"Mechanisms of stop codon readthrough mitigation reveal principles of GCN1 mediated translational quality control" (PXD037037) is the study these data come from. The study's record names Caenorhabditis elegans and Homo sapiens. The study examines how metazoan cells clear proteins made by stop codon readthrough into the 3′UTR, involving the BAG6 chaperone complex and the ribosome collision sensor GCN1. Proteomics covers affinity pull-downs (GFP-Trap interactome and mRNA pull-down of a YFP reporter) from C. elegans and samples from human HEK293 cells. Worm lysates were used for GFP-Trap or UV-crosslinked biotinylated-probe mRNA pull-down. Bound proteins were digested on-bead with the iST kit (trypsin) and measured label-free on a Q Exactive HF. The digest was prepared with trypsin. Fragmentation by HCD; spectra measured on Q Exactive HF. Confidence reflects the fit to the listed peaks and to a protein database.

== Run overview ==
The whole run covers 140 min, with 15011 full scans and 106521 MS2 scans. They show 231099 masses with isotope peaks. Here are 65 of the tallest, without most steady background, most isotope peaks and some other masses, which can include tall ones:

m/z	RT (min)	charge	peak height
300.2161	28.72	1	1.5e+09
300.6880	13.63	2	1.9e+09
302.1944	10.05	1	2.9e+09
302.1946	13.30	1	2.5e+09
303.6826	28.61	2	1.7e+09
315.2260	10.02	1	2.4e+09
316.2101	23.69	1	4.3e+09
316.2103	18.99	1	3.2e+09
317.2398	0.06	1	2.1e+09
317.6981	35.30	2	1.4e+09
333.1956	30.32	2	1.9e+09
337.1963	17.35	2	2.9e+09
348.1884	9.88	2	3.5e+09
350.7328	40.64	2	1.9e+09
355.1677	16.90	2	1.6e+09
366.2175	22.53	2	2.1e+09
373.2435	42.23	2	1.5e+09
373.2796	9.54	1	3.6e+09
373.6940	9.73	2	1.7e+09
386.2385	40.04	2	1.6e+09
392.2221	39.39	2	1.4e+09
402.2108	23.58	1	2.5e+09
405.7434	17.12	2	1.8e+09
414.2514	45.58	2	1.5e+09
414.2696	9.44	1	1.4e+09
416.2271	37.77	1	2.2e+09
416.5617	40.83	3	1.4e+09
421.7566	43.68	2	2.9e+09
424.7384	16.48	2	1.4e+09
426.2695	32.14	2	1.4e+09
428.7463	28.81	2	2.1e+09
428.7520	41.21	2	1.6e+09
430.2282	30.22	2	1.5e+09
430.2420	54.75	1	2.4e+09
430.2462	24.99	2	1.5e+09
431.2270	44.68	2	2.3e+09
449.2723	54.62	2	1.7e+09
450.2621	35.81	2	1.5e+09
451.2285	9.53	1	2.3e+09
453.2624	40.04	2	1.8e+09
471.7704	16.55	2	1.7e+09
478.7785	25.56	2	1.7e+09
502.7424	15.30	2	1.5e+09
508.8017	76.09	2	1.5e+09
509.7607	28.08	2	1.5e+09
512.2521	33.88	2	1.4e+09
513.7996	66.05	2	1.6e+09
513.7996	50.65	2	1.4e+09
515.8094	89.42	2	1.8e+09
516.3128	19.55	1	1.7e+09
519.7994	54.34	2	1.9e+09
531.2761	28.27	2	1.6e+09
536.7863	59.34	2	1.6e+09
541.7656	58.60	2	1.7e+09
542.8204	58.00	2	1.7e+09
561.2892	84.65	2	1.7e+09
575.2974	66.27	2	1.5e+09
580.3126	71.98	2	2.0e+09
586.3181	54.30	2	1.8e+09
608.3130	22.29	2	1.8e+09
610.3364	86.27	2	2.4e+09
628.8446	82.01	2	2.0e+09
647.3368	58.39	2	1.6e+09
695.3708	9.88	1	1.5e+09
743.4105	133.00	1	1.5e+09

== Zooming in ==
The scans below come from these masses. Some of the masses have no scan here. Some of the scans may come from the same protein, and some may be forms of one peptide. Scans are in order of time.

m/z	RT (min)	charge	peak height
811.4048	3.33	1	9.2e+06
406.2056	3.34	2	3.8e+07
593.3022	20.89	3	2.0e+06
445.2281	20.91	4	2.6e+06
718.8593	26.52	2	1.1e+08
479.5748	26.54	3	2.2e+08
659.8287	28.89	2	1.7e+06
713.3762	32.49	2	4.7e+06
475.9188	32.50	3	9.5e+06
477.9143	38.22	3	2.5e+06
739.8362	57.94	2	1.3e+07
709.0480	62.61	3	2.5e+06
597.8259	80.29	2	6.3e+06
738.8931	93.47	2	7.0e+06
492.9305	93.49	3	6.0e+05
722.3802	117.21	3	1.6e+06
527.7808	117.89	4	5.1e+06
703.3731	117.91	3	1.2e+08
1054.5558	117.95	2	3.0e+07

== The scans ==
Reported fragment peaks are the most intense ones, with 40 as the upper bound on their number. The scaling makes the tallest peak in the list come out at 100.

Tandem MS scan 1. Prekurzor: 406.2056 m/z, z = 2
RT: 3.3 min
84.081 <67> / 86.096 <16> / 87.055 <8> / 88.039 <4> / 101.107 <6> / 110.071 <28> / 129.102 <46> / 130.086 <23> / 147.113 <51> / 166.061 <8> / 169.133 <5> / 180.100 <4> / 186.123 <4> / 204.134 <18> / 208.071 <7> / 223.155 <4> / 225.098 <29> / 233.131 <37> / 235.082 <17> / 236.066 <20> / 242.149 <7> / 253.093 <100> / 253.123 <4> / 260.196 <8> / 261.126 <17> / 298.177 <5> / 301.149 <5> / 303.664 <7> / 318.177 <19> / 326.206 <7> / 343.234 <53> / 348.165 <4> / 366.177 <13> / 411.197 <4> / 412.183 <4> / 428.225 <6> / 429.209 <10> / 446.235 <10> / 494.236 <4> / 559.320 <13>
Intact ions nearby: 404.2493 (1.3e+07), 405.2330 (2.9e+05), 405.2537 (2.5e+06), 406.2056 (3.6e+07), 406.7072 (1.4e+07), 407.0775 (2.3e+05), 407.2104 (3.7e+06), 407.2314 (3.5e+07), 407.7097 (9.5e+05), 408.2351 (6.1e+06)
Assignments:
147.113  y(1) +K
204.134  y(2) +G
318.177  y(3) +N
446.235  y(4) +Q
559.320  y(5) +I
253.093  b(2) +DH
366.177  b(3) +I
494.236  b(4) +Q
129.102  y(1)-H2O
130.086  y(1)-NH3
186.123  y(2)-H2O
301.149  y(3)-NH3
428.225  y(4)-H2O
429.209  y(4)-NH3
235.082  b(2)-H2O
348.165  b(3)-H2O
88.039  a(1)
225.098  a(2)
242.149  int. IQ
84.081  imm K-NH3
86.096  imm L/I
87.055  imm N
101.107  imm K
110.071  imm H
ID: DHIQNGK
Conf.: almost certain
Other possibilities: -
Source protein: Nucleolar RNA helicase 2 (DDX21, Q9NR30, Homo sapiens)

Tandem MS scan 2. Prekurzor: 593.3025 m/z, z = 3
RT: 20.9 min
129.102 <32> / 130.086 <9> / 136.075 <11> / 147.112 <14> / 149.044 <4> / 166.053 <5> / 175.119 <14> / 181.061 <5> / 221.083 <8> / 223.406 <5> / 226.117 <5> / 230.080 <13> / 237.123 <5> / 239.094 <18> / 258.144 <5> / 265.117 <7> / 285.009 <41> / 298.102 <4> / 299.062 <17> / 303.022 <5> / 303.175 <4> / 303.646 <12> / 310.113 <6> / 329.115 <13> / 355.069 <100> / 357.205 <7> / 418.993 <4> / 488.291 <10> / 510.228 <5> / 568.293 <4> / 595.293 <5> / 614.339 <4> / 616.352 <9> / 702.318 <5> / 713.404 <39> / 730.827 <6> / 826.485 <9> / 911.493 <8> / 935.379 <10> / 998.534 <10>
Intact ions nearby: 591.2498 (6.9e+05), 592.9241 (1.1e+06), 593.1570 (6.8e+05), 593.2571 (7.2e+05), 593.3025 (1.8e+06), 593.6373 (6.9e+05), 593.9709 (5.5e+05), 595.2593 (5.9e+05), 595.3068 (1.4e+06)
Assignments:
175.119  y(1) +R
303.175  y(2) +Q
488.291  y(3) +K(+57.02)
616.352  y(4) +Q
713.404  y(5) +P
357.205  y(5)^2
826.485  y(6) +I
998.534  y(8) +GD
568.293  y(9)^2 +H
298.102  b(3)-NH3
935.379  b(9)-NH3
310.113  int. HGD
ID: QDAQSLHGDIPQK(+57.02)QR
Conf.: highly likely
Other possibilities: -
Source protein: Nucleolar RNA helicase 2 (DDX21, Q9NR30, Homo sapiens)

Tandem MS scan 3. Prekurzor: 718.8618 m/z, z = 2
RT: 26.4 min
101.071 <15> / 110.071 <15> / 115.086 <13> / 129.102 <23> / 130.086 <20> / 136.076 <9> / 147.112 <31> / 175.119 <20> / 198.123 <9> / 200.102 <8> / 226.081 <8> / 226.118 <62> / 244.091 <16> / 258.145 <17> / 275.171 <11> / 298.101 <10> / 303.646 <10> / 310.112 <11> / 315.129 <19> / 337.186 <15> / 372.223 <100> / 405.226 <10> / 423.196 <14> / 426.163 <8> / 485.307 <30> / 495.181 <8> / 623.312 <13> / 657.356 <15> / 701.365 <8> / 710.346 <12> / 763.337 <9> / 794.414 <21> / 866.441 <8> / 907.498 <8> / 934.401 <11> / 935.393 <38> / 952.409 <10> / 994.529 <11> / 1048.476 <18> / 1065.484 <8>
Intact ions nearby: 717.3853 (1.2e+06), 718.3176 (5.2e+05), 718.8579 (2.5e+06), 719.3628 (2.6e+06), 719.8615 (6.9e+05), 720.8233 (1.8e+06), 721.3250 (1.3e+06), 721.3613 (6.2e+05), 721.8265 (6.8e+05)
Against scan 2, the neutral mass is about 341.18 Da lighter. Shifted by that mass: scan 2's y(3) to 147.112 (y(1) here), y(4) to 275.171 (y(2) here), y(5) to 372.223 (y(3) here), y(6) to 485.307 (y(4) here), y(8) to 657.356 (y(6) here).
Assignments:
147.112  y(1) +K
275.171  y(2) +Q
372.223  y(3) +P
485.307  y(4) +I
657.356  y(6) +GD
794.414  y(7) +H
907.498  y(8) +L
994.529  y(9) +S
244.091  b(2) +QD
315.129  b(3) +A
952.409  b(9)
1065.484  b(10) +I
129.102  y(1)-H2O
130.086  y(1)-NH3
258.145  y(2)-NH3
226.081  b(2)-H2O
298.101  b(3)-NH3
426.163  b(4)-NH3
763.337  b(7)-NH3
934.401  b(9)-H2O
1048.476  b(10)-NH3
101.071  a(1)
710.346  parent-NH3^2
198.123  int. PQ-CO
200.102  int. AQ
226.118  int. PQ
310.112  int. HGD
423.196  int. LHGD
110.071  imm H
ID: QDAQSLHGDIPQK
Conf.: almost certain
Other possibilities: -
Source protein: Nucleolar RNA helicase 2 (DDX21, Q9NR30, Homo sapiens)

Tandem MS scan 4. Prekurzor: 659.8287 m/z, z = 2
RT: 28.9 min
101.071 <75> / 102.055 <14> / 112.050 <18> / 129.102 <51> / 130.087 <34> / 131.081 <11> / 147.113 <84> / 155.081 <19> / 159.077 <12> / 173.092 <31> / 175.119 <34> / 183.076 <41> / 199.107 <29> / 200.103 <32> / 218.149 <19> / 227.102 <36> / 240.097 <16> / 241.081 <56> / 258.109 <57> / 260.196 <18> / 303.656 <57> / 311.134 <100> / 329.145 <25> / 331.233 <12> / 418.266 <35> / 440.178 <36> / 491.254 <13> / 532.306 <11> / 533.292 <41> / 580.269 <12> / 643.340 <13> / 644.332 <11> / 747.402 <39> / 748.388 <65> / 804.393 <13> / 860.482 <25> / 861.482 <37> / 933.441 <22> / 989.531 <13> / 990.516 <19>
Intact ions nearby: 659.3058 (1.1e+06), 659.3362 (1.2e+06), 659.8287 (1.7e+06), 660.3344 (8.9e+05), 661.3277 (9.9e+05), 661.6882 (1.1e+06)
Assignments:
147.113  y(1) +K
260.196  y(2) +I
331.233  y(3) +A
418.266  y(4) +S
533.292  y(5) +N(+0.98)
748.388  y(7) +SQ
990.516  y(9) +EL
329.145  b(3) +EAQ
129.102  y(1)-H2O
130.087  y(1)-NH3
643.340  y(6)-H2O
183.076  b(2)-H2O
311.134  b(3)-H2O
440.178  b(4)-H2O
102.055  a(1)
173.092  a(2)
131.081  int. SA-CO
159.077  int. SA
200.103  int. AQ
240.097  int. QE-H2O
258.109  int. QE
101.071  imm Q
ID: EAQELSQN(+0.98)SAIK
Conf.: more likely than not
Other possibilities: EAQELSQNSAIK as its M+1 isotope (less likely); EAQELSQ(+0.98)NSAIK (less likely)
Source protein: Nucleolar RNA helicase 2 (DDX21, Q9NR30, Homo sapiens)

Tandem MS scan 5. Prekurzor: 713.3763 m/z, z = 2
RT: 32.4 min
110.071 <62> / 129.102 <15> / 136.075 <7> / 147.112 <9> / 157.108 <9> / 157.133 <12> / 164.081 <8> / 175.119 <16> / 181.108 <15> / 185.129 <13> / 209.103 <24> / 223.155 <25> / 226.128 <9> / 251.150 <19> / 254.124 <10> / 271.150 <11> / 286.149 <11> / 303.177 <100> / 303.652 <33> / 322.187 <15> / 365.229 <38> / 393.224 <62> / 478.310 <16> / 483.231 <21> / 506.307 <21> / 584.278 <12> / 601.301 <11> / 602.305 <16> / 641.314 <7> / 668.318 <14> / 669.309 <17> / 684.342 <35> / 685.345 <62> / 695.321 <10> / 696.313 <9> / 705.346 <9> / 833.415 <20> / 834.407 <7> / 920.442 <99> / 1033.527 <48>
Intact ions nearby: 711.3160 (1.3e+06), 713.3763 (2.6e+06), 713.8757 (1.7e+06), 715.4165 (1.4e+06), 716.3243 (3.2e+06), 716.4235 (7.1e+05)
Assignments:
175.119  y(1) +R
303.177  y(2) +Q
705.346  y(6)
833.415  y(8) +GA
920.442  y(9) +S
1033.527  y(10) +I
185.129  b(2) +AL
393.224  b(4) +AH
506.307  b(5) +I
157.108  y(1)-H2O
286.149  y(2)-NH3
157.133  a(2)
365.229  a(4)
478.310  a(5)
181.108  int. AH-CO
209.103  int. AH
223.155  int. HI-CO
251.150  int. HI
322.187  int. LAH
110.071  imm H
ID: ALAHISGATSVDQR
Conf.: almost certain
Other possibilities: -
Source protein: Nucleolar RNA helicase 2 (DDX21, Q9NR30, Homo sapiens)

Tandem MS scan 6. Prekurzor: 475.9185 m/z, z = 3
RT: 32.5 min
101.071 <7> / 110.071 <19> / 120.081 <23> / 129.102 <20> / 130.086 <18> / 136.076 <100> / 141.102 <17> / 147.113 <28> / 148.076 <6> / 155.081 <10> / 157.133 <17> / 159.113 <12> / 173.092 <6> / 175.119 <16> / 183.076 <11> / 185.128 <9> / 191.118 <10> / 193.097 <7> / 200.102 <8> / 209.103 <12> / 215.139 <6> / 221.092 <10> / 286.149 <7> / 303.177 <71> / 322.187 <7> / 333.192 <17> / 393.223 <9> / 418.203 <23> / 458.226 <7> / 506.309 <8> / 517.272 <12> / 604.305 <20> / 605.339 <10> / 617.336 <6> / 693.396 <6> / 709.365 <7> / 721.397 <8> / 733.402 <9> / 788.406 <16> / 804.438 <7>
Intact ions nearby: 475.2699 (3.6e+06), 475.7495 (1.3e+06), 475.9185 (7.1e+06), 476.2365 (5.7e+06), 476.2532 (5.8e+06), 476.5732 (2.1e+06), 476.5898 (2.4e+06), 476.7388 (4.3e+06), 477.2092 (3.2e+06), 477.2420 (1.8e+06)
The same neutral mass as scan 5, at another charge and at about the same time. Recurring here: that scan's b(2), b(4), b(5), y(1) and y(2).
Assignments:
175.119  y(1) +R
303.177  y(2) +Q
418.203  y(3) +D
517.272  y(4) +V
604.305  y(5) +S
185.128  b(2) +AL
393.223  b(4) +AH
506.309  b(5) +I
721.397  b(8) +SGA
286.149  y(2)-NH3
804.438  b(9)-H2O
157.133  a(2)
322.187  int. LAH
101.071  imm Q
110.071  imm H
ID: ALAHISGATSVDQR
Conf.: almost certain
Other possibilities: -
Source protein: Nucleolar RNA helicase 2 (DDX21, Q9NR30, Homo sapiens)

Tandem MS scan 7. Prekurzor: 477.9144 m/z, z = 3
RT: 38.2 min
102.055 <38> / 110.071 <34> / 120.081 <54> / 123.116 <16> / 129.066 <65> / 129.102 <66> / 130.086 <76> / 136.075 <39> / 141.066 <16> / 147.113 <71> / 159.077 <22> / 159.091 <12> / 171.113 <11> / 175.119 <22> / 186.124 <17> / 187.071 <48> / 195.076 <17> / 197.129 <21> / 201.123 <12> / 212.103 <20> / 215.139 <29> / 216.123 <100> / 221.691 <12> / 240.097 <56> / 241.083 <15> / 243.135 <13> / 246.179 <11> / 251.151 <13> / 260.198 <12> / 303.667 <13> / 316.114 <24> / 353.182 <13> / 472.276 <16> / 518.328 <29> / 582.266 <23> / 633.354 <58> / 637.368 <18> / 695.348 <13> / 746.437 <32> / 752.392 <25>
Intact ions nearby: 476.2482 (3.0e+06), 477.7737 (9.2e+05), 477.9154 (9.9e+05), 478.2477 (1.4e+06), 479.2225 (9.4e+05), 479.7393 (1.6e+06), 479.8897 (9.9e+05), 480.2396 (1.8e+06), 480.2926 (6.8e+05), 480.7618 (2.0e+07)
Assignments:
147.113  y(1) +K
246.179  y(2) +V
518.328  y(4) +SK(+57.02)
633.354  y(5) +D
746.437  y(6) +I
129.102  y(1)-H2O
130.086  y(1)-NH3
251.151  y(4)-NH3^2
240.097  b(2)-H2O
241.083  b(2)-NH3
353.182  b(3)-H2O
102.055  a(1)
316.114  int. GEE
ID: EQLGEEIDSK(+57.02)VK
Conf.: about even
Other possibilities: -
Source protein: Nucleolar RNA helicase 2 (DDX21, Q9NR30, Homo sapiens), if the peptide is right

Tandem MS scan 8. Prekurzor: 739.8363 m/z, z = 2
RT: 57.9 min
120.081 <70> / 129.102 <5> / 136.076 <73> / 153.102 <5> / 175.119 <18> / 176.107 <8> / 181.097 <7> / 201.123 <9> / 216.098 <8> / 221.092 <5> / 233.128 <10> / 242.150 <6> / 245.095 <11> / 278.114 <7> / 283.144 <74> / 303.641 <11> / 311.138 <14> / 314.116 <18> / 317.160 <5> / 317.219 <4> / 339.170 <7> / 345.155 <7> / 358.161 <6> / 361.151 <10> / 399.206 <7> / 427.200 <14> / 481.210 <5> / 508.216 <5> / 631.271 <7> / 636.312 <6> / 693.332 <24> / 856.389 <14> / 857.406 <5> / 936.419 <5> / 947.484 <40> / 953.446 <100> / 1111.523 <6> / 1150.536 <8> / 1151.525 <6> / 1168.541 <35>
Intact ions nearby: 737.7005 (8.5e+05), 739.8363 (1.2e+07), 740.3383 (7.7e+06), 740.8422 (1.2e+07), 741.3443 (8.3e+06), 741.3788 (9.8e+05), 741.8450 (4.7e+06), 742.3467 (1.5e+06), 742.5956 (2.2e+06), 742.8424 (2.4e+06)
Assignments:
175.119  y(1) +R
636.312  y(5)
693.332  y(6) +G
856.389  y(7) +Y
953.446  y(8) +P
1111.523  y(10) +GT
1168.541  y(11) +G
311.138  b(2) +FY
936.419  y(8)-NH3
1150.536  y(11)-H2O
1151.525  y(11)-NH3
508.216  b(5)-H2O
283.144  a(2)
216.098  int. GGT
221.092  int. YG
278.114  int. YGG
120.081  imm F
136.076  imm Y
ID: FYGGTPYGGQFER
Conf.: almost certain
Other possibilities: -
Source protein: Nucleolar RNA helicase 2 (DDX21, Q9NR30, Homo sapiens)

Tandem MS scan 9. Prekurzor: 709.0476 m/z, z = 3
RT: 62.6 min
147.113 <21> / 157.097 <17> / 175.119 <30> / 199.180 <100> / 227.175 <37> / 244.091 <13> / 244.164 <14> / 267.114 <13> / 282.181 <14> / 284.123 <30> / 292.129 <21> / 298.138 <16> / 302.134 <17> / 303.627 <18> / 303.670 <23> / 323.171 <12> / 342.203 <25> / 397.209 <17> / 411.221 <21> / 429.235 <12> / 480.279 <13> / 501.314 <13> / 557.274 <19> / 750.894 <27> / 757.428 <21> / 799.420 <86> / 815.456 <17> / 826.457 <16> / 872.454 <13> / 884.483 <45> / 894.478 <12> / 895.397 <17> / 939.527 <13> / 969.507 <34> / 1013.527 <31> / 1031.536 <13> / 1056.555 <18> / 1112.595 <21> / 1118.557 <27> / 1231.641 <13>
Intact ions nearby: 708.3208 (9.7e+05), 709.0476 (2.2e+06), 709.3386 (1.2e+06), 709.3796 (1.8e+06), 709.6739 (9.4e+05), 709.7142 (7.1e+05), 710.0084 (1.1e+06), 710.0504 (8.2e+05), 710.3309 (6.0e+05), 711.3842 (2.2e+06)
Assignments:
147.113  y(1) +K
1031.536  y(8)
1118.557  y(9) +S
1231.641  y(10) +I
750.894  y(13)^2 +PTA
799.420  y(14)^2 +P
227.175  b(2) +LL
342.203  b(3) +D
429.235  b(4) +S
411.221  b(4)-H2O
199.180  a(2)
284.123  int. DSV-H2O
302.134  int. DSV
480.279  int. PPTAI
ID: LLDSVPPTAISHFK(+57.02)QSAEK
Conf.: more likely than not
Other possibilities: -
Source protein: Nucleolar RNA helicase 2 (DDX21, Q9NR30, Homo sapiens), if the peptide is right

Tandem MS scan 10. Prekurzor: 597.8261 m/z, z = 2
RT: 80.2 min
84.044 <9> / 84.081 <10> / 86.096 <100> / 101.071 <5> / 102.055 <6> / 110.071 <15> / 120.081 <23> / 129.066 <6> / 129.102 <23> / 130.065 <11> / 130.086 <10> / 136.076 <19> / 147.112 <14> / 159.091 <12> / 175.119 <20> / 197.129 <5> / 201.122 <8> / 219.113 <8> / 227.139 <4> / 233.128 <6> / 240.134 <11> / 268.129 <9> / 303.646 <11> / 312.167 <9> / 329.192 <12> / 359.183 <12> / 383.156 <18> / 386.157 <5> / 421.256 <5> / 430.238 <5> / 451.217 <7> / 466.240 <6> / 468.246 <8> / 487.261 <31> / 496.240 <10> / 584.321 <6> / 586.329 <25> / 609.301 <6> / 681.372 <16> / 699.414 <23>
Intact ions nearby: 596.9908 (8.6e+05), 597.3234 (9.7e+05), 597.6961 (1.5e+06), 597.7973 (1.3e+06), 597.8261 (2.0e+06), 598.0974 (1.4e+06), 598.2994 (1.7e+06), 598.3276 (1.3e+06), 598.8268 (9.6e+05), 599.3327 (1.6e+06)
Assignments:
175.119  y(1) +R
329.192  y(3) +PG
430.238  y(4) +T
487.261  y(5) +G
586.329  y(6) +V
699.414  y(7) +L
268.129  b(3) +N(-17.03)GI
383.156  b(4) +D
496.240  b(5) +I
312.167  y(3)-NH3
240.134  a(3)
468.246  a(5)
86.096  imm L/I
ID: N(-17.03)GIDILVGTPGR
Conf.: more likely than not
Other possibilities: -
Source protein: Nucleolar RNA helicase 2 (DDX21, Q9NR30, Homo sapiens) (or a close relative), if the peptide is right

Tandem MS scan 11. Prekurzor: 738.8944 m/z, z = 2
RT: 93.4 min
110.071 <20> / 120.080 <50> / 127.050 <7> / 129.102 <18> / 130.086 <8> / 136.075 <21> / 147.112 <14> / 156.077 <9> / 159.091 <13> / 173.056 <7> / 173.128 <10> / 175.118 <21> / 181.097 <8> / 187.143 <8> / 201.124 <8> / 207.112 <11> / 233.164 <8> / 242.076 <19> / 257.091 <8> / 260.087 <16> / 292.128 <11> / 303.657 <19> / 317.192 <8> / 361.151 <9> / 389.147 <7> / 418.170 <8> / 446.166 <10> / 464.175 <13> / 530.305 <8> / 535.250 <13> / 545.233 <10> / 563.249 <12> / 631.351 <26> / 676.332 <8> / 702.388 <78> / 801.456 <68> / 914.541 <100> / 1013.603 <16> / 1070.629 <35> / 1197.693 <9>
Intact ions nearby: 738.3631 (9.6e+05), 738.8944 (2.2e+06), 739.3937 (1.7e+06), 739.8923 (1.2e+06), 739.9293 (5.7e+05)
Assignments:
175.118  y(1) +R
317.192  y(3) +AA
530.305  y(5) +NV
631.351  y(6) +T
702.388  y(7) +A
801.456  y(8) +V
914.541  y(9) +L
1013.603  y(10) +V
1070.629  y(11) +G
173.056  b(2) +N(+0.98)G
260.087  b(3) +S
464.175  b(5) +FG
563.249  b(6) +V
676.332  b(7) +L
242.076  b(3)-H2O
389.147  b(4)-H2O
446.166  b(5)-H2O
545.233  b(6)-H2O
535.250  a(6)
292.128  int. GSF
120.080  imm F
ID: N(+0.98)GSFGVLVATNVAAR
Conf.: almost certain
Other possibilities: -
Source protein: Nucleolar RNA helicase 2 (DDX21, Q9NR30, Homo sapiens)

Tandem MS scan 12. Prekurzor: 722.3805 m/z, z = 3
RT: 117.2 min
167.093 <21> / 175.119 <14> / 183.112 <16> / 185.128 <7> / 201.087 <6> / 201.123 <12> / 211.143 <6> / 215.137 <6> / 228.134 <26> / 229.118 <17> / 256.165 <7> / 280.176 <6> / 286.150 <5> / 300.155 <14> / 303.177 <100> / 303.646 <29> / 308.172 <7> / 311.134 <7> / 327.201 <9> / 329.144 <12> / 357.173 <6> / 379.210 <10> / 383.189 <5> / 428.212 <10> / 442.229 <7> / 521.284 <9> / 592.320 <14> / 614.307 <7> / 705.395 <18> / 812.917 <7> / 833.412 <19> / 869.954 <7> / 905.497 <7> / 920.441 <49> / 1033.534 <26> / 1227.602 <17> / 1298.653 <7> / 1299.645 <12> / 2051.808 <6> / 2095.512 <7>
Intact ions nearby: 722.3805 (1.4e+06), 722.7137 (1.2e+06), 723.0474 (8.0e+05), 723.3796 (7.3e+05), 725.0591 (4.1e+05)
Relative to scan 5, this peptide measures about 739.38 Da heavier. The peaks in common include scan 5's y(1), y(2), y(8), y(9) and y(10).
Assignments:
175.119  y(1) +R
303.177  y(2) +Q
833.412  y(8)
920.441  y(9) +S
1033.534  y(10) +I
1227.602  y(11) +H(+57.02)
614.307  y(11)^2
1298.653  y(12) +A
812.917  y(16)^2
228.134  b(3) +GAV
357.173  b(4) +E
428.212  b(5) +A
286.150  y(2)-NH3
183.112  int. IS-H2O
185.128  int. AL
201.087  int. EA
201.123  int. IS
229.118  int. VE
256.165  int. ALA
280.176  int. H(+57.02)I-CO
300.155  int. AVE
308.172  int. H(+57.02)I
327.201  int. ALAA
379.210  int. LAH(+57.02)
ID: GAVEALAAALAH(+57.02)ISGATSVDQR
Conf.: highly likely
Other possibilities: -
Source protein: Nucleolar RNA helicase 2 (DDX21, Q9NR30, Homo sapiens)

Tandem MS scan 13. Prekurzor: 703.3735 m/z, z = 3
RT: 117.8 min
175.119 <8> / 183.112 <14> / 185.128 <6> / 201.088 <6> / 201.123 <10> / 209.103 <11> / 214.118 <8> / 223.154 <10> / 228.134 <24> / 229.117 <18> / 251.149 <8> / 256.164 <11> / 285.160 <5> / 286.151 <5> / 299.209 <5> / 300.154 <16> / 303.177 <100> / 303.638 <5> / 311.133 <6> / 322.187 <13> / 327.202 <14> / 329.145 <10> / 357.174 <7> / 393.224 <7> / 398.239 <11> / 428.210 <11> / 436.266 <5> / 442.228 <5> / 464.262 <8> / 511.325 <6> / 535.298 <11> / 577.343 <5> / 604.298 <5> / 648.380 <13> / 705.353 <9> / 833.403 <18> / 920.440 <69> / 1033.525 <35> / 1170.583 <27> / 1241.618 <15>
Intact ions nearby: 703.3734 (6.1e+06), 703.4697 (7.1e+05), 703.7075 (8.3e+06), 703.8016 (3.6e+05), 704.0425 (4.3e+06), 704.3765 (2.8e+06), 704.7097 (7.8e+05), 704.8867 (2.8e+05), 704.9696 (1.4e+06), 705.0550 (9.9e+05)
Relative to scan 12, the neutral mass is about 57.02 Da lighter. The peaks in common include scan 12's b(3), b(4), b(5), y(1), y(2), y(8), y(9) and y(10). Moved by the same mass: scan 12's y(11) to 1170.583, y(12) to 1241.618.
Assignments:
175.119  y(1) +R
303.177  y(2) +Q
604.298  y(5) +SVD
705.353  y(6) +T
833.403  y(8) +GA
920.440  y(9) +S
1033.525  y(10) +I
1170.583  y(11) +H
1241.618  y(12) +A
228.134  b(3) +GAV
357.174  b(4) +E
428.210  b(5) +A
286.151  y(2)-NH3
183.112  int. IS-H2O
185.128  int. AL
201.088  int. EA
201.123  int. IS
209.103  int. AH
214.118  int. AAA
223.154  int. HI-CO
229.117  int. VE
251.149  int. HI
256.164  int. ALA
300.154  int. AVE
322.187  int. LAH
327.202  int. ALAA
393.224  int. ALAH
ID: GAVEALAAALAHISGATSVDQR
Conf.: almost certain
Other possibilities: -
Source protein: Nucleolar RNA helicase 2 (DDX21, Q9NR30, Homo sapiens)

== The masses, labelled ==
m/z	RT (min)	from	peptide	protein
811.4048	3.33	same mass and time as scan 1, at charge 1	DHIQNGK	DDX21
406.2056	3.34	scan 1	DHIQNGK	DDX21
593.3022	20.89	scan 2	QDAQSLHGDIPQK(+57.02)QR	DDX21
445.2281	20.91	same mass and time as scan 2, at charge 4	QDAQSLHGDIPQK(+57.02)QR	DDX21
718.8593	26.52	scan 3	QDAQSLHGDIPQK	DDX21
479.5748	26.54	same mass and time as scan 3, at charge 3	QDAQSLHGDIPQK	DDX21
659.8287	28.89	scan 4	EAQELSQN(+0.98)SAIK (modification uncertain)	DDX21
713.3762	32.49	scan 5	ALAHISGATSVDQR	DDX21
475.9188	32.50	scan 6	ALAHISGATSVDQR	DDX21
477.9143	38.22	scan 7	EQLGEEIDSK(+57.02)VK (only a guess)	DDX21, if the peptide is right
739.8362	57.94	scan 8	FYGGTPYGGQFER	DDX21
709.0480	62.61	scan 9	LLDSVPPTAISHFK(+57.02)QSAEK (uncertain)	DDX21, if the peptide is right
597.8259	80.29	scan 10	N(-17.03)GIDILVGTPGR (uncertain)	DDX21 (or a close relative), if the peptide is right
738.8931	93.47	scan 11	N(+0.98)GSFGVLVATNVAAR	DDX21
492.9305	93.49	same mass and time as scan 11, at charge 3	N(+0.98)GSFGVLVATNVAAR	DDX21
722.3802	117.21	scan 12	GAVEALAAALAH(+57.02)ISGATSVDQR	DDX21
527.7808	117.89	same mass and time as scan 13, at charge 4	GAVEALAAALAHISGATSVDQR	DDX21
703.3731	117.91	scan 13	GAVEALAAALAHISGATSVDQR	DDX21
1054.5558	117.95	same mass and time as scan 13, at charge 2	GAVEALAAALAHISGATSVDQR	DDX21

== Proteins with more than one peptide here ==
- Scans 1, 2, 3, 4, 5, 6, 8, 11, 12 and 13: 8 peptides of Nucleolar RNA helicase 2 (DDX21, Q9NR30, Homo sapiens). These scans cover residues 292-304, 321-327, 450-476, 485-499 and 606-627 of its 783 residues. Scans 7, 9 and 10 may belong here too.